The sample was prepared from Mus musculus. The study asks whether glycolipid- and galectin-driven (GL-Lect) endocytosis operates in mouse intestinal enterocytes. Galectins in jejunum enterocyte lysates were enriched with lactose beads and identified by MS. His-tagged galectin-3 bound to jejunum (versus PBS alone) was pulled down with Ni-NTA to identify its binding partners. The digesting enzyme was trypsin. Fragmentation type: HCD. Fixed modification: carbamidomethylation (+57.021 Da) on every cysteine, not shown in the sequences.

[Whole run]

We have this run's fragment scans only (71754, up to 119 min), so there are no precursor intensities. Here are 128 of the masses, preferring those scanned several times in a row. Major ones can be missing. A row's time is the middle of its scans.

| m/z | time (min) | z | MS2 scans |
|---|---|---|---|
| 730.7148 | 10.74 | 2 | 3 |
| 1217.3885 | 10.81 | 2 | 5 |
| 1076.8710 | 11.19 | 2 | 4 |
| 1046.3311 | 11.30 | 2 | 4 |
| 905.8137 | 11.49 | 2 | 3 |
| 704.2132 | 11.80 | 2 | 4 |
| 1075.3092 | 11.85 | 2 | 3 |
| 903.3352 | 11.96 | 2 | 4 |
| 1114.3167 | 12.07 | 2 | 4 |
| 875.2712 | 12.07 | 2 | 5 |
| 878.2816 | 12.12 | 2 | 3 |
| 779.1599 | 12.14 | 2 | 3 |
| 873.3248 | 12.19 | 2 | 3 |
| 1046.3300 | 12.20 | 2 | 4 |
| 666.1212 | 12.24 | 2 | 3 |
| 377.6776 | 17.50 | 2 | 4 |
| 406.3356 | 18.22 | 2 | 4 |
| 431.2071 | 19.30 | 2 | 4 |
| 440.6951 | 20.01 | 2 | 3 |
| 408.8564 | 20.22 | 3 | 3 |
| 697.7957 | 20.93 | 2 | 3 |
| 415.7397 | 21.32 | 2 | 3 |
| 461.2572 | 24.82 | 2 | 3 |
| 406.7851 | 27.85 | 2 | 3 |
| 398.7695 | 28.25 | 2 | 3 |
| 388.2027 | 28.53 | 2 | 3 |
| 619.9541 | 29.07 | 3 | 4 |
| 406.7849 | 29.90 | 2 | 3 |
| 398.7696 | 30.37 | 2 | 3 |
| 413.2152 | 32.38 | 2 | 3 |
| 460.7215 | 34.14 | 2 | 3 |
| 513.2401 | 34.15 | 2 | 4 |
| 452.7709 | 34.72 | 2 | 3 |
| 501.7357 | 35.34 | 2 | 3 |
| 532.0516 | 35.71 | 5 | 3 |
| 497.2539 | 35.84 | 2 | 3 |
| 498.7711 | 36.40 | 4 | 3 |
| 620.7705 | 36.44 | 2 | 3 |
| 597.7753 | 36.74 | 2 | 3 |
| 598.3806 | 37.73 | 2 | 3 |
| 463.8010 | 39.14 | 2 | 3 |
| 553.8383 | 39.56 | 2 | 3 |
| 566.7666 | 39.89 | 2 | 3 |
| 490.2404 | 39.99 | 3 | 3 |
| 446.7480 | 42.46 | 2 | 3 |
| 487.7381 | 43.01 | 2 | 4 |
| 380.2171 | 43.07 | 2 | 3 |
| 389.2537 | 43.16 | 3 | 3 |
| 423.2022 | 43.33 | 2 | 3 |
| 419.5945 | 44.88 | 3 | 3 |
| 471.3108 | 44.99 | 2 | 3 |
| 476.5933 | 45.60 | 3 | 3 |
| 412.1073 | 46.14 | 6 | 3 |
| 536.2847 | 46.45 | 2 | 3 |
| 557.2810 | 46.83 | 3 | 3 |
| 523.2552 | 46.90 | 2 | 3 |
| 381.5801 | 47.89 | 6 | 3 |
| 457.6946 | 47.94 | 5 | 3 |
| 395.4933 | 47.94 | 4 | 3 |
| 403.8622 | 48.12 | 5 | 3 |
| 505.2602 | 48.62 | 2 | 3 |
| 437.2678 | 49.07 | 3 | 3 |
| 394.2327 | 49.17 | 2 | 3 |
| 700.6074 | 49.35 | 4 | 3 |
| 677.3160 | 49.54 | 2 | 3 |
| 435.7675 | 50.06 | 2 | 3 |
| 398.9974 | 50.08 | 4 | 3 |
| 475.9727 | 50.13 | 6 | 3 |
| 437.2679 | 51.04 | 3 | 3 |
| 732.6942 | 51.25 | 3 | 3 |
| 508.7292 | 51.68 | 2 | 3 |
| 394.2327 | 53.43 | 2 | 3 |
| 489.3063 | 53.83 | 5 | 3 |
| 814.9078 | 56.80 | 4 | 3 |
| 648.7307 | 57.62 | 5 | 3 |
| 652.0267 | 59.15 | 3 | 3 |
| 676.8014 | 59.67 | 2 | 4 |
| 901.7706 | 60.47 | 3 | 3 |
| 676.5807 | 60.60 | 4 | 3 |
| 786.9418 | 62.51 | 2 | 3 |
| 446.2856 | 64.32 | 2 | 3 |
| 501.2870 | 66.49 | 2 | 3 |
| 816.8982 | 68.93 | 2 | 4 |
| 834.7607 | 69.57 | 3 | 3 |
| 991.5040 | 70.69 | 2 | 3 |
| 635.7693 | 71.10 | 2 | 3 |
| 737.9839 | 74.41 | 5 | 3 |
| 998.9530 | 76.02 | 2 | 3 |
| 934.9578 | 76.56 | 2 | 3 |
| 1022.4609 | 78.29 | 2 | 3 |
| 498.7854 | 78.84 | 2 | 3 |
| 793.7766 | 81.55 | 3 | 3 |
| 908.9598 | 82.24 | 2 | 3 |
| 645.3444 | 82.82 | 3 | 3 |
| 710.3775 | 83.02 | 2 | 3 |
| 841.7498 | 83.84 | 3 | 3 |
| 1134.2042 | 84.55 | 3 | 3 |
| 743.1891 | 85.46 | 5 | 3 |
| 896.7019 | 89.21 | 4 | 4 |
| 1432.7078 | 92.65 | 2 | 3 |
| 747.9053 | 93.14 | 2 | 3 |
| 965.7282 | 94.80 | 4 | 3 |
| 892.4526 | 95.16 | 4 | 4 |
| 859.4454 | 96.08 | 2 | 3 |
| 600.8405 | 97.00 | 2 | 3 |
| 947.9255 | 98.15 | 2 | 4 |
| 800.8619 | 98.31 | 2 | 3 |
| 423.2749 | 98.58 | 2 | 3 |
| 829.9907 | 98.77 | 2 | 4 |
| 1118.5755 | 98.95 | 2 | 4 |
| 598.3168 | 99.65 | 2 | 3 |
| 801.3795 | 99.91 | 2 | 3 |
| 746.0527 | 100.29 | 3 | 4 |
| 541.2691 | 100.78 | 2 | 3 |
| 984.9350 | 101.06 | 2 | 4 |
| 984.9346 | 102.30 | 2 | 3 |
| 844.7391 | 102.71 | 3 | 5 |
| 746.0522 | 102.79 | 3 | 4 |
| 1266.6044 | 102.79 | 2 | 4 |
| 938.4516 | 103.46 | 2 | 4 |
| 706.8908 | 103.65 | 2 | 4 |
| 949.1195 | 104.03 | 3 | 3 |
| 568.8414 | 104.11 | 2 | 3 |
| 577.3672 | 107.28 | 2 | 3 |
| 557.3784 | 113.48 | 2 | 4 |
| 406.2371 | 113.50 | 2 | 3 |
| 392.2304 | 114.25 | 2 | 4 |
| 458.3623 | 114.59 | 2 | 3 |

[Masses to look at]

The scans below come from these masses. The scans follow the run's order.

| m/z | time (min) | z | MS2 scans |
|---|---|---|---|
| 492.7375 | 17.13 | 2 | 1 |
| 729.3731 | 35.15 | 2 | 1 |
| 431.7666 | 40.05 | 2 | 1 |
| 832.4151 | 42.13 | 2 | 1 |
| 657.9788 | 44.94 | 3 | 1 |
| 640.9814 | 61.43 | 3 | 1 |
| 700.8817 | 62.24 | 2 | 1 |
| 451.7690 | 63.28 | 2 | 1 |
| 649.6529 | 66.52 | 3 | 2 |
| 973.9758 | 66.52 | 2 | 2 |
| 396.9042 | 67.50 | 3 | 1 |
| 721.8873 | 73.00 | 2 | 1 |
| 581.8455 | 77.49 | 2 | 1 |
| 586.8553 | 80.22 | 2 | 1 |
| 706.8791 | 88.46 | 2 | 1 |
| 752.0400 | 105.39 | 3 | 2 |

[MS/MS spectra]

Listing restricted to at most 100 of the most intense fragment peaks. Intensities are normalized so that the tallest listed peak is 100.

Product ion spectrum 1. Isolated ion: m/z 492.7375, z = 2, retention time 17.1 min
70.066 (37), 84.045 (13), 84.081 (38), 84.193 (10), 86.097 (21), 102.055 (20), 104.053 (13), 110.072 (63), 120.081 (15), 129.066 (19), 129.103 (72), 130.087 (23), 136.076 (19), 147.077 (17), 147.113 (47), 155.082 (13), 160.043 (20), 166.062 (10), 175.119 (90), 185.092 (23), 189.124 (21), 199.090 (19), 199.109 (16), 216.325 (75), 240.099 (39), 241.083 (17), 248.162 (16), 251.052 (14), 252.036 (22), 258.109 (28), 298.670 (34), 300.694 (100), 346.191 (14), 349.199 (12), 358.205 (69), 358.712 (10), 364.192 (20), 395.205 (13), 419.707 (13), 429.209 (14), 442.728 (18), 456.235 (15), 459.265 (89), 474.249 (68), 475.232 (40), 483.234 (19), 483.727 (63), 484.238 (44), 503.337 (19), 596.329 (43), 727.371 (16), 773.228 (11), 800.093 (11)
Best match: EQMHGVQR 90%
Fragment matches:
y1 175.119
y4 459.265
y5 596.329
y5(2+) 298.670
y6 727.371
y6(2+) 364.192
b2 258.109
y7-17(2+) 419.707
b2-18 240.099
b2-17 241.083
a1 102.055
prec-18(2+) 483.727
immonium E-18 84.045
immonium M 104.053
immonium H 110.072

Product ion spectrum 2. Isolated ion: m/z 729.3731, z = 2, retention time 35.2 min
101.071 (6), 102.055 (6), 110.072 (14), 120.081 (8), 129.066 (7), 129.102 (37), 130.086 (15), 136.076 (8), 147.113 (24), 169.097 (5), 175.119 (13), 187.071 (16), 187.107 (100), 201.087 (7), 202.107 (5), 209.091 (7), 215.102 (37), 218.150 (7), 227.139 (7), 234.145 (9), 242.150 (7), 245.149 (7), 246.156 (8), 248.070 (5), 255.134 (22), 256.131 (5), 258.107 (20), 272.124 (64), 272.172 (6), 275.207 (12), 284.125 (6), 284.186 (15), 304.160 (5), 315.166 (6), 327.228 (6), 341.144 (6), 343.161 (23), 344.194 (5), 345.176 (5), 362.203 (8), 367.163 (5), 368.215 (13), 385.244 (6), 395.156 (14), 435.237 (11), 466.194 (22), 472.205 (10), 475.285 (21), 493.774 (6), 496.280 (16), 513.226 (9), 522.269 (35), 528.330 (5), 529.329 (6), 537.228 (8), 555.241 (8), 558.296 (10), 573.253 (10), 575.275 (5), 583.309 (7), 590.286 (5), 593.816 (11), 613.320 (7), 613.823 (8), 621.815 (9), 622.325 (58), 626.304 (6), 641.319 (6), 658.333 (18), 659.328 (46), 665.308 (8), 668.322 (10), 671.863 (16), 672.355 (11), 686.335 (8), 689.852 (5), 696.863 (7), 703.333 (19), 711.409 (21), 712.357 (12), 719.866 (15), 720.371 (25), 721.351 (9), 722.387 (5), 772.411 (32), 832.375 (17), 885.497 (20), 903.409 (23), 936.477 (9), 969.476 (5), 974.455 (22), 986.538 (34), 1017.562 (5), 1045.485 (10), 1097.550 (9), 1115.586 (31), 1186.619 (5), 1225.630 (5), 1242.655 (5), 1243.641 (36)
Best match: DVGAETLLHSCKK 99%
Fragment matches:
y1 147.113
y2 275.207
y3 435.237
y4 522.269
y5 659.328
y6 772.411
y7 885.497
y8 986.538
y8(2+) 493.774
y9 1115.586
y9(2+) 558.296
y10 1186.619
y10(2+) 593.816
y11 1243.641
y11(2+) 622.325
y12(2+) 671.863
b2 215.102
b3 272.124
b4 343.161
b5 472.205
b6 573.253
b7 686.335
b9 936.477
y1-18 129.102
y1-17 130.086
y5-18 641.319
y11-18 1225.630
y11-18(2+) 613.320
b6-18 555.241
b7-18 668.322
a2 187.107
a4 315.166
prec-18(2+) 720.371
int. GA-28 101.071
int. GA 129.066
int. AE 201.087
int. SC 248.070
int. GAE 258.107
int. HSCK 513.226
immonium E 102.055
immonium H 110.072
y11-18(2+) 13C 613.823

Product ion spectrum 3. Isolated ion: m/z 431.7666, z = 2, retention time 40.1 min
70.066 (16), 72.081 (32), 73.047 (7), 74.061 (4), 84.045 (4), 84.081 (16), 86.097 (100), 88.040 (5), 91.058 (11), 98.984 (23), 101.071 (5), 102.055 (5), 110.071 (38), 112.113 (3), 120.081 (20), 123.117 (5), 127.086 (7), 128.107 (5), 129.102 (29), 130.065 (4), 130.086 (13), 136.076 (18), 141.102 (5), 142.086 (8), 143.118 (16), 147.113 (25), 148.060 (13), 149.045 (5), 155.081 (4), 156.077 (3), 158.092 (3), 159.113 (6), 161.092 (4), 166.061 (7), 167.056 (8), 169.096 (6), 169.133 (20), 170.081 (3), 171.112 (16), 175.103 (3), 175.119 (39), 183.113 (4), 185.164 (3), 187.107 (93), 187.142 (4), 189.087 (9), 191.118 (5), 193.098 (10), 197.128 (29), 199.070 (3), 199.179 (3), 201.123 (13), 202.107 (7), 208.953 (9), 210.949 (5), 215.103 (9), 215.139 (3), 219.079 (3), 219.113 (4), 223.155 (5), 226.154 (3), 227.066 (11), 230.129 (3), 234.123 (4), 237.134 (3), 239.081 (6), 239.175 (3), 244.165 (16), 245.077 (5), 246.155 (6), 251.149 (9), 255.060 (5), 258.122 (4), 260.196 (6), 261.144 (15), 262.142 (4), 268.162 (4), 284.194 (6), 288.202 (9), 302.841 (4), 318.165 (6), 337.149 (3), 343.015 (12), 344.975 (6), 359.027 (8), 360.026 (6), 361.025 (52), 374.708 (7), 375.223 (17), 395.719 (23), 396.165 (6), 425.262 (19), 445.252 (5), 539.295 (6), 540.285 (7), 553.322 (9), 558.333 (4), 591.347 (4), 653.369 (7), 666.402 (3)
Best match: (+26.02)-LGLQHLR 50%; or other 50%
Fragment matches:
y1 175.119
y2 288.202
y3 425.262
y4 553.322
y5 666.402
b2 197.128
y1-17 158.092
a1 112.113
a2 169.133
immonium Q-17 84.045
immonium L/I 86.097
immonium Q 101.071
immonium H 110.071

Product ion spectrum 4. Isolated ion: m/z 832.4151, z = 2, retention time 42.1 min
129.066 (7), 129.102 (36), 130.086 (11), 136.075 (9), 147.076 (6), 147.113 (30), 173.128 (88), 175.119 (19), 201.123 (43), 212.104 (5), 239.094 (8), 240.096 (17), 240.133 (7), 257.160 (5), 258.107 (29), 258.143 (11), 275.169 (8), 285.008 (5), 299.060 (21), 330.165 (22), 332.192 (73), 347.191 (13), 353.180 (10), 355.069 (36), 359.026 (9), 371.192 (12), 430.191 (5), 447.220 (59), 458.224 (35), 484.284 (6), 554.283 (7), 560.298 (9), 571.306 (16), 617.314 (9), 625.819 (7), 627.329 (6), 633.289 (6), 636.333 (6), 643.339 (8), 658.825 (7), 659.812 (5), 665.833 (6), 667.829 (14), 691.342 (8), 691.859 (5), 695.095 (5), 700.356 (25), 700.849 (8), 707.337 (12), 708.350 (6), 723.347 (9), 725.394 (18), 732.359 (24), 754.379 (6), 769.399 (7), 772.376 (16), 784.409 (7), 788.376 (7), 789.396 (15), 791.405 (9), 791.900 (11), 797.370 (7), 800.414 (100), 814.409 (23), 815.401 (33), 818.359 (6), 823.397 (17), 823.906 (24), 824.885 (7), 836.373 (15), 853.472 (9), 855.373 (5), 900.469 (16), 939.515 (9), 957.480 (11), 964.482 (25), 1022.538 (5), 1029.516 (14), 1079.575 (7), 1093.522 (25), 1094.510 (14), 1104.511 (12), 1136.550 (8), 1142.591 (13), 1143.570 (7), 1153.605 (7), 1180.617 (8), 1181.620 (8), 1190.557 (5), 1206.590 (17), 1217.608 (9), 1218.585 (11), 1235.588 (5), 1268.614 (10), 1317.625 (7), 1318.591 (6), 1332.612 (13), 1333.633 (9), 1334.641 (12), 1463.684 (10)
Best match: SIEQLEKEM(+15.99)LN(+0.98)GQK 99%
Fragment matches:
y1 147.113
y2 275.169
y3 332.192
y4 447.220
y5 560.298
y6 707.337
y7 836.373
y8 964.482
y9 1093.522
y10 1206.590
y11 1334.641
y11(2+) 667.829
y12 1463.684
y12(2+) 732.359
b2 201.123
b3 330.165
b4 458.224
b5 571.306
b6 700.356
b8 957.480
b9 1104.511
b10 1217.608
b11 1332.612
y1-18 129.102
y1-17 130.086
y2-18 257.160
y2-17 258.143
y4-17 430.191
y6-64 643.339
y7-64 772.376
y7-18 818.359
y9-64 1029.516
y11-17 1317.625
y11-18(2+) 658.825
y12-18(2+) 723.347
b5-17 554.283
b10-64 1153.605
a2 173.128
prec-64(2+) 800.414
prec-18(2+) 823.397
prec-17(2+) 823.906
int. EQ-18 240.096
int. EQ 258.107
int. IEQ-18 353.180
int. IEQ 371.192

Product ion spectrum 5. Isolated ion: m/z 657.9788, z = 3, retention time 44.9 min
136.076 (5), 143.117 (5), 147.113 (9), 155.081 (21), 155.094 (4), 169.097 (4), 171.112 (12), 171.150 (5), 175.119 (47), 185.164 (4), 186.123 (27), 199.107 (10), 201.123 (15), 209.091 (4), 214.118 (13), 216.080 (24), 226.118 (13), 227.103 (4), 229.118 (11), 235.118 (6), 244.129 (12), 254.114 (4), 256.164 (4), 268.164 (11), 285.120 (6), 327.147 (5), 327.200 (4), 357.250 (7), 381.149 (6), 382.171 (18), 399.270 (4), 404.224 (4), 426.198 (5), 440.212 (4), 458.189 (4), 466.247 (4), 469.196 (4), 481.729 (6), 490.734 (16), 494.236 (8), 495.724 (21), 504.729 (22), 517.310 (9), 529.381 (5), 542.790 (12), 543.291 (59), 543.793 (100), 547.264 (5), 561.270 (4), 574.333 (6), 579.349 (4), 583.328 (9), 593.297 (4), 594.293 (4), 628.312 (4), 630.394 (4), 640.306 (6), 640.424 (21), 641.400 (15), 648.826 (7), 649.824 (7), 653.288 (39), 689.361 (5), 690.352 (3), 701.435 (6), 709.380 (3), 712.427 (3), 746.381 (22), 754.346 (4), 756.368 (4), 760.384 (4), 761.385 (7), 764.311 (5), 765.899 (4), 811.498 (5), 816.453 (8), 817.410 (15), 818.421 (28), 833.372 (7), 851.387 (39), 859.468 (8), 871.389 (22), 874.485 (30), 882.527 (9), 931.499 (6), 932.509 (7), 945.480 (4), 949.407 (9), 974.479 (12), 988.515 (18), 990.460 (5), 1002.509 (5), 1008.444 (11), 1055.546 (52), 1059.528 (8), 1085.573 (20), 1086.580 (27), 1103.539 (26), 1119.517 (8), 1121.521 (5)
Best match: EGGHIVYDHLPTPSSPHE 99%
Fragment matches:
y2 285.120
y3 382.171
y4 469.196
y6 653.288
y6(2+) 327.147
y7 754.346
y8 851.387
y8(2+) 426.198
b4 381.149
b5 494.236
b6 593.297
b7 756.368
b8 871.389
b9 1008.444
b9(2+) 504.729
b10 1121.521
b10(2+) 561.270
y8-18 833.372
b9-18 990.460
b9-18(2+) 495.724
b10-18 1103.539
immonium Y 136.076

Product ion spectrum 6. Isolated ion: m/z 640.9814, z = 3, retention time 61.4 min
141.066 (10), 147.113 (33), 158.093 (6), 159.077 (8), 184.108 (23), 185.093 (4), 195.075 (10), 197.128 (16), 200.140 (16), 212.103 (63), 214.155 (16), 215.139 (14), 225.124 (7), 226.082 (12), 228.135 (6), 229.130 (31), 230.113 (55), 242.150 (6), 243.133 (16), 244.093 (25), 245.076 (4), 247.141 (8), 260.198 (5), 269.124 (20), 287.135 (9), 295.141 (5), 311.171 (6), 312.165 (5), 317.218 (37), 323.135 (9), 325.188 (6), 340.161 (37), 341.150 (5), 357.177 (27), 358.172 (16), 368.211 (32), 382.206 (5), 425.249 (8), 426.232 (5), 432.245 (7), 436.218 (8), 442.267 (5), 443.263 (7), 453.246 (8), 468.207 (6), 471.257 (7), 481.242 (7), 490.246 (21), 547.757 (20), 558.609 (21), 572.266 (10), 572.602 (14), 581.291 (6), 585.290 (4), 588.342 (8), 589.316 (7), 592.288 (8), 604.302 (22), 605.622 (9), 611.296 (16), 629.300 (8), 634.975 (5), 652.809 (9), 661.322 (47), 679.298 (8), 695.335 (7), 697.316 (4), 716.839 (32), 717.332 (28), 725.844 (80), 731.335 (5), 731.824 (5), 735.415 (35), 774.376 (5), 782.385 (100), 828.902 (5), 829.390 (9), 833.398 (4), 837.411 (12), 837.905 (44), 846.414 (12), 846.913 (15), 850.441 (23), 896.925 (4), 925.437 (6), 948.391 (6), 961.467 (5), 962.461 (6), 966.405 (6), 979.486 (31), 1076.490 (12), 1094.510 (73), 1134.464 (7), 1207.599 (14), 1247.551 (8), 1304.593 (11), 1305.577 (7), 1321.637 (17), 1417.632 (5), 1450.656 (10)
Best match: AGTQIENIDEDFRDGLK 99%
Fragment matches:
y1 147.113
y2 260.198
y3 317.218
y4 432.245
y5 588.342
y6 735.415
y6(2+) 368.211
y7 850.441
y8 979.486
y8(2+) 490.246
y9 1094.510
y9(2+) 547.757
y10 1207.599
y10(2+) 604.302
y11 1321.637
y11(2+) 661.322
y12(2+) 725.844
y13(2+) 782.385
y14(2+) 846.414
b3 230.113
b4 358.172
b5 471.257
y8-18 961.467
y8-17 962.461
y8-18(2+) 481.242
y9-18 1076.490
y11-17(2+) 652.809
y12-18(2+) 716.839
y12-17(2+) 717.332
y14-18(2+) 837.411
y14-17(2+) 837.905
b3-18 212.103
b4-18 340.161
b5-18 453.246
b7-17 697.316
a5 443.263
prec-18(3+) 634.975
int. GT-18 141.066
int. GT 159.077
int. NI-28 200.140
int. QI-28 214.155
int. IE-28 215.139
int. IE-18 225.124
int. EN-18 226.082
int. NI 228.135
int. QI 242.150
int. IE 243.133
int. EN 244.093
int. DE 245.076
int. GTQ-18 269.124
int. GTQ 287.135
int. IEN 357.177
y14(2+) 13C 846.913

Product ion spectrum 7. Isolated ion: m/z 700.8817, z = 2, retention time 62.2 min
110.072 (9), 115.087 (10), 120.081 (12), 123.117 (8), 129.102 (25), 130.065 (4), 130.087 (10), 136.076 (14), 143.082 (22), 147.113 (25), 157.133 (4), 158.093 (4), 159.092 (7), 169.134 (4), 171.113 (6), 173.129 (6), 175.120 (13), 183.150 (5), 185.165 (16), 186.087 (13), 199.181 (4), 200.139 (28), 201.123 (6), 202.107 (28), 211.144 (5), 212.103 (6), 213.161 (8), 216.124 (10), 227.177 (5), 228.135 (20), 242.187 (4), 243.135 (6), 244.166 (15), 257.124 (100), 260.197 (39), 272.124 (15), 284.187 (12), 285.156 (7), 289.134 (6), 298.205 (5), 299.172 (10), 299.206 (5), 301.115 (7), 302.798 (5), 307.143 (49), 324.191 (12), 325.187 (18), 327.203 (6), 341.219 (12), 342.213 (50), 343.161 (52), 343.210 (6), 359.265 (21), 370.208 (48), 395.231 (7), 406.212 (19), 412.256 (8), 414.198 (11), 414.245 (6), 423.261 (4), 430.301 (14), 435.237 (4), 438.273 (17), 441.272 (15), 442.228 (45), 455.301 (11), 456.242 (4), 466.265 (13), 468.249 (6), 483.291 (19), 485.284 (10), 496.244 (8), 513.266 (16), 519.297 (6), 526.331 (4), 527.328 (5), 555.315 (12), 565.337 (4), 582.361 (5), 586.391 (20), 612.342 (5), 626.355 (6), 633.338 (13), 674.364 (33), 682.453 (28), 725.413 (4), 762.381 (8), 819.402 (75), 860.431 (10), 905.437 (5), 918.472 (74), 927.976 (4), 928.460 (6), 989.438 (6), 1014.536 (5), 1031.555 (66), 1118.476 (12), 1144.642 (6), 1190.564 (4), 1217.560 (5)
Best match: AANILVGENLVCK 99%
Fragment matches:
y1 147.113
y2 307.143
y3 406.212
y4 519.297
y5 633.338
y6 762.381
y7 819.402
y8 918.472
y9 1031.555
y10 1144.642
b2 143.082
b3 257.124
b4 370.208
b5 483.291
b6 582.361
y1-18 129.102
y1-17 130.087
y2-18 289.134
y9-17 1014.536
b5-17 466.265
b6-17 565.337
a2 115.087
a4 342.213
a5 455.301
int. ANI 299.172
int. GEN 301.115
int. NLV 327.203
int. NIL 341.219
int. ANIL 412.256
int. ENLV 456.242
Probably co-isolated: NAVEEYVYEMR (2+), giving y1 175.120, b2 186.087, b3 285.156, b4 414.198, y7 989.438, y8 1118.476

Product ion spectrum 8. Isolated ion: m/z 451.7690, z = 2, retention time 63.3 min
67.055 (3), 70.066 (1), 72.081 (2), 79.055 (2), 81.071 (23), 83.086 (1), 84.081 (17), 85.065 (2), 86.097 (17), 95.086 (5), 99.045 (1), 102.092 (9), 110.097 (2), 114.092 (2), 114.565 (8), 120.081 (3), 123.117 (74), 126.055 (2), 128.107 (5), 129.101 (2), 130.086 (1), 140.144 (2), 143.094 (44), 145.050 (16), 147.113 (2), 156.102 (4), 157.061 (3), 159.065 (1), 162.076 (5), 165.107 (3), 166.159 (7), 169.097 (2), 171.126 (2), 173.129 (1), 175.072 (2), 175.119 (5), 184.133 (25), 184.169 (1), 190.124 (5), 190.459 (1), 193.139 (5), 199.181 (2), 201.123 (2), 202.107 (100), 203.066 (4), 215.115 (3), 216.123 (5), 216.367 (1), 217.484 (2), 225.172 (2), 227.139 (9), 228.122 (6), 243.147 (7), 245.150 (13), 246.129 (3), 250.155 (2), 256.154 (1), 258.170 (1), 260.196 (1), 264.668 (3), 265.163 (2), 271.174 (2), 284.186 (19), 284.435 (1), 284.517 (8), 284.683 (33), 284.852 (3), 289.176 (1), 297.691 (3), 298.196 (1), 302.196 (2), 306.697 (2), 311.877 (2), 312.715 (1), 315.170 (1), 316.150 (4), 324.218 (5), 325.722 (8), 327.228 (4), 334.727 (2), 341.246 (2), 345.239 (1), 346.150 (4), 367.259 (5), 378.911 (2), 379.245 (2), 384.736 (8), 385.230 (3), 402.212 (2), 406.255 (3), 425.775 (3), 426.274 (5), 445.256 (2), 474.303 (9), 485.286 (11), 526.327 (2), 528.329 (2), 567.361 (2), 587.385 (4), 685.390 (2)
Best match: SDLISVLR 90%
Fragment matches:
y1 175.119
y4 474.303
y5 587.385
b2 203.066
b3 316.150
y2-17 271.174
a2 175.072
immonium V 72.081
immonium L/I 86.097

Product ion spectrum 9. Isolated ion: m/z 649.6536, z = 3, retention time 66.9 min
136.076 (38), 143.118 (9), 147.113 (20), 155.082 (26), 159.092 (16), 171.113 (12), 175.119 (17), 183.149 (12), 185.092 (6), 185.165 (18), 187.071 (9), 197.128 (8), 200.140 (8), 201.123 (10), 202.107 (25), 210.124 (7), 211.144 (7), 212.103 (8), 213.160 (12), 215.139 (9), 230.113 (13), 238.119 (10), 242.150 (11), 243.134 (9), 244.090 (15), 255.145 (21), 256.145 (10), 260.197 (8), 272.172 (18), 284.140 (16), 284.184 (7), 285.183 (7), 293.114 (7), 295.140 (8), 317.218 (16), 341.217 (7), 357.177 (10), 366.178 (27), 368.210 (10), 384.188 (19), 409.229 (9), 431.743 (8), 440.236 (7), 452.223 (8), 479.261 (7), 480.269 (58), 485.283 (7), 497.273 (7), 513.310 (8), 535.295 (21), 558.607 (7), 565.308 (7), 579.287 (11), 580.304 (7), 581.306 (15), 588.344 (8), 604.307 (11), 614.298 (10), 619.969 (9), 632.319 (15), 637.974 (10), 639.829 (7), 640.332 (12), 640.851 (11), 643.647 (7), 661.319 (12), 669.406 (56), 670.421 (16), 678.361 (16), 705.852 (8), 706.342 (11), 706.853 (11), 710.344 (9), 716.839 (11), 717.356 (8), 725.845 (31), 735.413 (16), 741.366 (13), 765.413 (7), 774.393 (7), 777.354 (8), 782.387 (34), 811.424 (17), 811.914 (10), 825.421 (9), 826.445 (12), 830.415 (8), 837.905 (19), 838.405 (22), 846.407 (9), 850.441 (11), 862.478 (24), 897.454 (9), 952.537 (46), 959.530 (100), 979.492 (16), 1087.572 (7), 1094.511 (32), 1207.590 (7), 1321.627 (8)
Compared with scan 6, this peptide measures about 26.02 Da heavier. Recurring here: scan 6's y9, y10, y10(2+), y11, y11(2+), y12(2+), y13(2+) and y14(2+). Moved by the same mass: scan 6's b4 to 384.188, b5 to 497.273.
Best match: (+26.02)-AGTQIENIDEDFRDGLK 85%; or other 15%
Fragment matches:
y1 147.113
y2 260.197
y3 317.218
y5 588.344
y6 735.413
y6(2+) 368.210
y7 850.441
y8 979.492
y9 1094.511
y10 1207.590
y10(2+) 604.307
y11 1321.627
y11(2+) 661.319
y12(2+) 725.845
y13(2+) 782.387
y14(2+) 846.407
b2 155.082
b4 384.188
b5 497.273
y12-18(2+) 716.839
y14-17(2+) 837.905
b3-18 238.119
b4-18 366.178
b5-18 479.261
prec-18(3+) 643.647
int. IEN 357.177
y14-17(2+) 13C 838.405

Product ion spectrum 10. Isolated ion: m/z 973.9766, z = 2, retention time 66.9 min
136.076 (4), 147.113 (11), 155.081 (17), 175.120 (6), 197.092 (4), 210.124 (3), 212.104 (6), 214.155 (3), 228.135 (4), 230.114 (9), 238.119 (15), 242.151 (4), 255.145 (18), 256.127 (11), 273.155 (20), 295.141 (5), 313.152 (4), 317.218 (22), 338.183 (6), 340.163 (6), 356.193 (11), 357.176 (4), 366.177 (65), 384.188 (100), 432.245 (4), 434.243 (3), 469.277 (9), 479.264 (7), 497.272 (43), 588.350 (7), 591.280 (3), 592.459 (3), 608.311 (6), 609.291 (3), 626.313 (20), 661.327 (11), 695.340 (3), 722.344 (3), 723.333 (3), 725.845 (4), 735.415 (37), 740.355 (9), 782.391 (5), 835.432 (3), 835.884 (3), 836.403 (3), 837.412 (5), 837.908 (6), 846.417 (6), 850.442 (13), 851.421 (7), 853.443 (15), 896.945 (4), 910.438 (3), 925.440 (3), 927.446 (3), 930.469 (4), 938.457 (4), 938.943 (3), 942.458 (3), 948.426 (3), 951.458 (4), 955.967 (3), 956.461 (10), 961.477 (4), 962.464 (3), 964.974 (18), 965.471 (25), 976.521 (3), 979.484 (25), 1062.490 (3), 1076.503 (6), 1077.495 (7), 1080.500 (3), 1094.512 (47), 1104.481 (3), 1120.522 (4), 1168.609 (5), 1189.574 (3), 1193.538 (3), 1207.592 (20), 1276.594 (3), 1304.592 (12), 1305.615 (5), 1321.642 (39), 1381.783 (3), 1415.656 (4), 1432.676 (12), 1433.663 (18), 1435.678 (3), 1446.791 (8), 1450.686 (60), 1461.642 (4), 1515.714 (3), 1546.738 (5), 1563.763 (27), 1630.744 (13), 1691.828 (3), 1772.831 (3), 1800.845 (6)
Best match: (+26.02)-AGTQIENIDEDFRDGLK 45%; or other 55%
Fragment matches:
y1 147.113
y3 317.218
y4 432.245
y5 588.350
y6 735.415
y7 850.442
y8 979.484
y9 1094.512
y10 1207.592
y11 1321.642
y11(2+) 661.327
y12 1450.686
y12(2+) 725.845
y13 1563.763
y13(2+) 782.391
y14 1691.828
y14(2+) 846.417
y15(2+) 896.945
y16(2+) 925.440
b2 155.081
b3 256.127
b4 384.188
b5 497.272
b6 626.313
b7 740.355
b8 853.443
b13 1515.714
b14 1630.744
b16 1800.845
y8-18 961.477
y8-17 962.464
y9-18 1076.503
y9-17 1077.495
y10-18 1189.574
y12-18 1432.676
y12-17 1433.663
y13-17 1546.738
y14-18(2+) 837.412
y14-17(2+) 837.908
b3-18 238.119
b4-18 366.177
b5-18 479.264
b6-18 608.311
b6-17 609.291
b7-18 722.344
b7-17 723.333
b8-18 835.432
b8-17 836.403
b10-17 1080.500
a3 228.135
a4 356.193
a5 469.277
prec-18(2+) 964.974
prec-17(2+) 965.471
int. TQ-18 212.104
int. QI-28 214.155
int. TQ 230.114
int. QI 242.151
int. IEN 357.176

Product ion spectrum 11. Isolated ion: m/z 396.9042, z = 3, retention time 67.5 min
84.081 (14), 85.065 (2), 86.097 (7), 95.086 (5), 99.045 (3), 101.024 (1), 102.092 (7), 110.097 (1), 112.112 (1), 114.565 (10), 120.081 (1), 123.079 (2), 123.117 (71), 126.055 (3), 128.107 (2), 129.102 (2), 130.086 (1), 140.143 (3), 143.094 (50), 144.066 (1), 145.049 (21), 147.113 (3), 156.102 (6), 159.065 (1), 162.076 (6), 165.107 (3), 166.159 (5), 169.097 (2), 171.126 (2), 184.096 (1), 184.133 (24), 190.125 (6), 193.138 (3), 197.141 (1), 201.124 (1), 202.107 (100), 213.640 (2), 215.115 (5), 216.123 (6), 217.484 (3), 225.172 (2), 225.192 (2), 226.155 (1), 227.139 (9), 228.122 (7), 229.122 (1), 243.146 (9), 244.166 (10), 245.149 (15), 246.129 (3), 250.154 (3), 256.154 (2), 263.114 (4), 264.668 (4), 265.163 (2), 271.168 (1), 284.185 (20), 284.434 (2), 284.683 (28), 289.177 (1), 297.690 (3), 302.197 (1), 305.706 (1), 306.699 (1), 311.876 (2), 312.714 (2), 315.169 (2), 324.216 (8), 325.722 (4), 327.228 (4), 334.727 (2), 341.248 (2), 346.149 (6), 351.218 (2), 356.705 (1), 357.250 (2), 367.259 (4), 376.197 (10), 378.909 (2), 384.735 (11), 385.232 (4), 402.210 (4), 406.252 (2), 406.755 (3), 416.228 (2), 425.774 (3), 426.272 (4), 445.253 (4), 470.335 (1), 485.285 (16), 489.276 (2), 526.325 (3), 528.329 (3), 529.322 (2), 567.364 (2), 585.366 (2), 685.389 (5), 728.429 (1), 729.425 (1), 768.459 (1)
Best match: (+42.01)-THLPIDLLPK 40%; or other 60%
Fragment matches:
y1 147.113
y2 244.166
y3 357.250
y4 470.335
y5 585.366
b1 144.066
y1-18 129.102
y1-17 130.086
y2-18 226.155
y2-17 227.139
b2-18 263.114
b3-18 376.197
immonium K-17 84.081
immonium L/I 86.097

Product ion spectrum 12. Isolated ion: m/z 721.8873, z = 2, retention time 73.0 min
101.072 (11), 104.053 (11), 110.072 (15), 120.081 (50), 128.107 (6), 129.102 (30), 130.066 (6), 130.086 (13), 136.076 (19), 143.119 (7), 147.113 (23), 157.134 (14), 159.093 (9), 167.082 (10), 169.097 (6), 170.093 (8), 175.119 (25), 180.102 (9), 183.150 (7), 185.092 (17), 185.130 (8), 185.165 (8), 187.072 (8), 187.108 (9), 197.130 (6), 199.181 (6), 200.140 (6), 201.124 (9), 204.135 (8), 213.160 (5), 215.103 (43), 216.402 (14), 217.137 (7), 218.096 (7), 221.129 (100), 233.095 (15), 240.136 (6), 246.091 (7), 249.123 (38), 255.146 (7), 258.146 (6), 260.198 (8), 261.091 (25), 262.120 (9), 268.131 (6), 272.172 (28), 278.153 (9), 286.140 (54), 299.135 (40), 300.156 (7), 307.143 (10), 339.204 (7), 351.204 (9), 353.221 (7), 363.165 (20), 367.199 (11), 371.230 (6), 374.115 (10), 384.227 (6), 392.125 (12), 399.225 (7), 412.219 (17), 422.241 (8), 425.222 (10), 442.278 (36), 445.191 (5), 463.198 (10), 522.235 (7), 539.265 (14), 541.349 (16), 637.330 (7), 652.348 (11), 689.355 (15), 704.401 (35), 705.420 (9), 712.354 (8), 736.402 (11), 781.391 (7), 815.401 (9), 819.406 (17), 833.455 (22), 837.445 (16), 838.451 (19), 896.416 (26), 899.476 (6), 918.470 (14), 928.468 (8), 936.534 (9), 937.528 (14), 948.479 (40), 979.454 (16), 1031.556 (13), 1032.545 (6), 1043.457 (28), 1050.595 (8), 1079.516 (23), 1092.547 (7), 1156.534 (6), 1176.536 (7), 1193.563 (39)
Best match: (+42.01)-AANILVGENLVCK 40%; or other 60%
Fragment matches:
y1 147.113
y2 307.143
y7 819.406
y8 918.470
y9 1031.556
b2 185.092
b3 299.135
b4 412.219
y1-18 129.102
y1-17 130.086
b2-18 167.082
a4 384.227

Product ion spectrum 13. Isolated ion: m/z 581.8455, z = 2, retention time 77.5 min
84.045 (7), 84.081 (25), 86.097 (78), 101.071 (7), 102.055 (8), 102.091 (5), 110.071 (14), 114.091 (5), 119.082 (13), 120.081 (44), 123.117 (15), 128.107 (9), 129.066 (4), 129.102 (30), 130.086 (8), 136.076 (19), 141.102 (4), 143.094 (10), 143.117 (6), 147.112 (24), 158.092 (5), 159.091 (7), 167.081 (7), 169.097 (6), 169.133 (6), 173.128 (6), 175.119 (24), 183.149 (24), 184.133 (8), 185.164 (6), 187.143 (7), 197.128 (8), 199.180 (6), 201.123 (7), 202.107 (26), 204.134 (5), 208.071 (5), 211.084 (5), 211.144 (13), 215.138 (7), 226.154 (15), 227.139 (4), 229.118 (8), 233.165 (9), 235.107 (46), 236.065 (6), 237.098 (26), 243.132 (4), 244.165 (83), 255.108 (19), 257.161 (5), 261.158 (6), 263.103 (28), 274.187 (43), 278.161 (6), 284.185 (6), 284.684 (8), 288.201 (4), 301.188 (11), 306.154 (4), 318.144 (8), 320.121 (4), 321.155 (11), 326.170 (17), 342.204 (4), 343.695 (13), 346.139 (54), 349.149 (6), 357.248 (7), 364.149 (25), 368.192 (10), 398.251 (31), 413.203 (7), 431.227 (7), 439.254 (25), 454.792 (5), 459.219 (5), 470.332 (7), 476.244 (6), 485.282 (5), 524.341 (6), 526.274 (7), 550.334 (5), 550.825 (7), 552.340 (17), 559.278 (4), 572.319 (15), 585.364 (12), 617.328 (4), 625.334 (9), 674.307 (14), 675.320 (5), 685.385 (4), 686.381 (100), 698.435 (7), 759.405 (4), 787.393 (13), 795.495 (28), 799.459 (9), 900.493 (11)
Best match: TH(+15.99)LPIDLLPK 75%; or other 25%
Fragment matches:
y1 147.112
y2 244.165
y3 357.248
y4 470.332
y5 585.364
y6 698.435
y7 795.495
y7(2+) 398.251
y8(2+) 454.792
b2 255.108
b3 368.192
y1-18 129.102
y1-17 130.086
y2-18 226.154
y2-17 227.139
b2-18 237.098
int. PID 326.170
int. IDL 342.204
int. LPID 439.254
int. PIDLL 552.340
immonium K-17 84.081
immonium L/I 86.097
immonium H 110.071

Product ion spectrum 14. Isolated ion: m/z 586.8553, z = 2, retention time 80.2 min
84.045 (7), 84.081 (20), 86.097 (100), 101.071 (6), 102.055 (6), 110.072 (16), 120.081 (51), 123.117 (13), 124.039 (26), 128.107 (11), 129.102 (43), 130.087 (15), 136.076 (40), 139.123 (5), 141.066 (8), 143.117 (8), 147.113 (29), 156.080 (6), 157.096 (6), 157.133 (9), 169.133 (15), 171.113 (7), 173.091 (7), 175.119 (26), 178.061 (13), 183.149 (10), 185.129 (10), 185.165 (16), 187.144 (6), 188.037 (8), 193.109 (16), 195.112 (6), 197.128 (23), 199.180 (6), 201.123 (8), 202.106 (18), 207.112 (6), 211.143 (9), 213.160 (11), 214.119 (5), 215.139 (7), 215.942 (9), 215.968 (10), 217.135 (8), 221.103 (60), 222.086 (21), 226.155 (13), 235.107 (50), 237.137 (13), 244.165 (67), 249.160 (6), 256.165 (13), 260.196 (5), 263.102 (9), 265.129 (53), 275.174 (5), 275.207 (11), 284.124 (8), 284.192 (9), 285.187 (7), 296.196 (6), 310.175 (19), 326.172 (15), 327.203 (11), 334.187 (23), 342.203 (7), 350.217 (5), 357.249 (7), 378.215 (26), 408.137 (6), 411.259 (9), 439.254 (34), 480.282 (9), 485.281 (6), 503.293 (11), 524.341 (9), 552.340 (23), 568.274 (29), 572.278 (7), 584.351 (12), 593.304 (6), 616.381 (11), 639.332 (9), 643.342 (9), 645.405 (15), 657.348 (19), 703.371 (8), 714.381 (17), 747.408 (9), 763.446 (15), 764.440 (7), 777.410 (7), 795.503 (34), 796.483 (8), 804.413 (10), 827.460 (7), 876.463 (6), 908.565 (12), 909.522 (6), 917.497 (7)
Best match: (+26.02)-THLPIDLLPK 75%; or other 25%
Fragment matches:
y1 147.113
y2 244.165
y3 357.249
y7 795.503
y8 908.565
b2 265.129
b3 378.215
b6 703.371
y1-18 129.102
y1-17 130.087
y2-18 226.155
a2 237.137
a3 350.217
int. PID 326.172
int. IDL 342.203
int. LPID 439.254
int. PIDLL 552.340
immonium K-17 84.081
immonium L/I 86.097
immonium H 110.072

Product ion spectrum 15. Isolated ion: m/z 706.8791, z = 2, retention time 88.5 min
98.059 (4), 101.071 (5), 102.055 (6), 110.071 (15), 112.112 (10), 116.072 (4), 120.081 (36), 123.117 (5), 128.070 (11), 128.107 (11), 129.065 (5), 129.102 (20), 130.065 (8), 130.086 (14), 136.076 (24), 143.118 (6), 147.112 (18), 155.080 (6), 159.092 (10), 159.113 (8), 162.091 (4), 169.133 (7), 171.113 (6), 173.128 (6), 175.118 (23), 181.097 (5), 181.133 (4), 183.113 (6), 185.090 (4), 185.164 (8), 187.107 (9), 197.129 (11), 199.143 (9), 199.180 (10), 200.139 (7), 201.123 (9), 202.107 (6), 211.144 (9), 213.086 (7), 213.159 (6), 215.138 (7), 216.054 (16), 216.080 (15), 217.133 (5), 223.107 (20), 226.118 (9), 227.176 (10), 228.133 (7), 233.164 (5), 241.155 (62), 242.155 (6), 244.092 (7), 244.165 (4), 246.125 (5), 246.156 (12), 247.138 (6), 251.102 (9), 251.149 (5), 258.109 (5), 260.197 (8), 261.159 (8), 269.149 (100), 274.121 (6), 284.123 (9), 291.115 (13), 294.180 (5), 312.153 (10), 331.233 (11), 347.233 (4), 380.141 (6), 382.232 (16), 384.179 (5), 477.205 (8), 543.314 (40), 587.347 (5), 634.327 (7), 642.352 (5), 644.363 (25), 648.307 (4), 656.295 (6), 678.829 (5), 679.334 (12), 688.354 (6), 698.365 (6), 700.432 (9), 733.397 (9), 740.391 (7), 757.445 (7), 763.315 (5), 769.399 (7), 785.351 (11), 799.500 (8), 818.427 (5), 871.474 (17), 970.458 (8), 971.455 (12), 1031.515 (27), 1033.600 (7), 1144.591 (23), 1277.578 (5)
Best match: (+26.02)-LEICNLTPDALK 85%; or other 15%
Fragment matches:
y1 147.112
y2 260.197
y3 331.233
y5 543.314
y6 644.363
y7 757.445
y8 871.474
y9 1031.515
y10 1144.591
b2 269.149
b3 382.232
b5 656.295
b6 769.399
y1-18 129.102
y1-17 130.086
a1 112.112
a2 241.155
prec-17(2+) 698.365
int. PDA 284.123
immonium E 102.055

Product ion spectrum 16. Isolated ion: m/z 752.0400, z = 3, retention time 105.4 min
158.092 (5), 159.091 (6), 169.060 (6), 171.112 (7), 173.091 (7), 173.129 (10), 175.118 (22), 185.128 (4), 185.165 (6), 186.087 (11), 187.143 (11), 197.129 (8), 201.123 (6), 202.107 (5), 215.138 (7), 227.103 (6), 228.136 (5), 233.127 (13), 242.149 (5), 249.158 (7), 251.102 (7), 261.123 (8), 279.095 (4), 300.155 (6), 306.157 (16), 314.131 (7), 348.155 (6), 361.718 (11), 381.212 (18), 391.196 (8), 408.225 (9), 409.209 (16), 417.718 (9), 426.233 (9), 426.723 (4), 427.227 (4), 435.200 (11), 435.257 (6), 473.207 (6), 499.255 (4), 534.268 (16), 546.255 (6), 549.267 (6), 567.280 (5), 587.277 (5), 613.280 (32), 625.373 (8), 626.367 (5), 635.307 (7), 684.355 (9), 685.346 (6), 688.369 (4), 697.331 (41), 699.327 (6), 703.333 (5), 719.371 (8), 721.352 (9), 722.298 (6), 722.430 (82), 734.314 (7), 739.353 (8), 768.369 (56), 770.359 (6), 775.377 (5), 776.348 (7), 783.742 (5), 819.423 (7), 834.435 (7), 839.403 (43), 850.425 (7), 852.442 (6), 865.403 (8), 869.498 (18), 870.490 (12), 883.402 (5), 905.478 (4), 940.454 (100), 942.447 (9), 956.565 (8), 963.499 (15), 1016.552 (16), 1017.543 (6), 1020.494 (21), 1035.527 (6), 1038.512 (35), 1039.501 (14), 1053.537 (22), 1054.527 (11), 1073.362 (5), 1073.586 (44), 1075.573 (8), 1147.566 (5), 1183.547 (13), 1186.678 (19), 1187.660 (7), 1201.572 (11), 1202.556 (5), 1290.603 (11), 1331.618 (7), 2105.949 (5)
Best match: QPTVPESLADYITAAYVEMR 99%
Fragment matches:
y1 175.118
y2 306.157
y3 435.200
y4 534.268
y5 697.331
y6 768.369
y7 839.403
y8 940.454
y9 1053.537
y11 1331.618
b4 426.233
b7 739.353
b8 852.442
b10 1038.512
b11 1201.572
y1-17 158.092
y9-18 1035.527
y19-18(2+) 1054.527
b4-18 408.225
b4-17 409.209
b6-17 635.307
b7-18 721.352
b8-18 834.435
b9-18 905.478
b10-18 1020.494
b11-18 1183.547
int. TA 173.091
int. TV-28 173.129
int. LA 185.128
int. IT-28 187.143
int. VP 197.129
int. TV 201.123
int. IT 215.138
int. PE 227.103
int. DY-28 251.102
int. DY 279.095
int. LAD 300.155
int. PES 314.131
int. PESLAD 613.280

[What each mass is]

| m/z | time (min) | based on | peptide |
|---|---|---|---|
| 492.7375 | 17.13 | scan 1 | EQMHGVQR |
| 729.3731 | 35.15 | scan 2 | DVGAETLLHSCKK |
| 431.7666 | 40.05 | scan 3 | (+26.02)-LGLQHLR (only a guess) |
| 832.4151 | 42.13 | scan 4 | SIEQLEKEM(+15.99)LN(+0.98)GQK |
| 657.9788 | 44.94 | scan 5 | EGGHIVYDHLPTPSSPHE |
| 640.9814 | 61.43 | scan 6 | AGTQIENIDEDFRDGLK |
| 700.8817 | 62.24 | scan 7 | AANILVGENLVCK |
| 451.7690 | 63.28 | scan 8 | SDLISVLR |
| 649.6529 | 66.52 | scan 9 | (+26.02)-AGTQIENIDEDFRDGLK |
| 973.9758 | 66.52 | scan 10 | (+26.02)-AGTQIENIDEDFRDGLK (only a guess) |
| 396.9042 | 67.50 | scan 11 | (+42.01)-THLPIDLLPK (only a guess) |
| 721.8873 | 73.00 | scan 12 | (+42.01)-AANILVGENLVCK (only a guess) |
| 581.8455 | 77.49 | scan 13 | TH(+15.99)LPIDLLPK (uncertain) |
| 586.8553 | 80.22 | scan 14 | (+26.02)-THLPIDLLPK (uncertain) |
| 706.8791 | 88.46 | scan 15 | (+26.02)-LEICNLTPDALK |
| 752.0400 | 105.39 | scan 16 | QPTVPESLADYITAAYVEMR |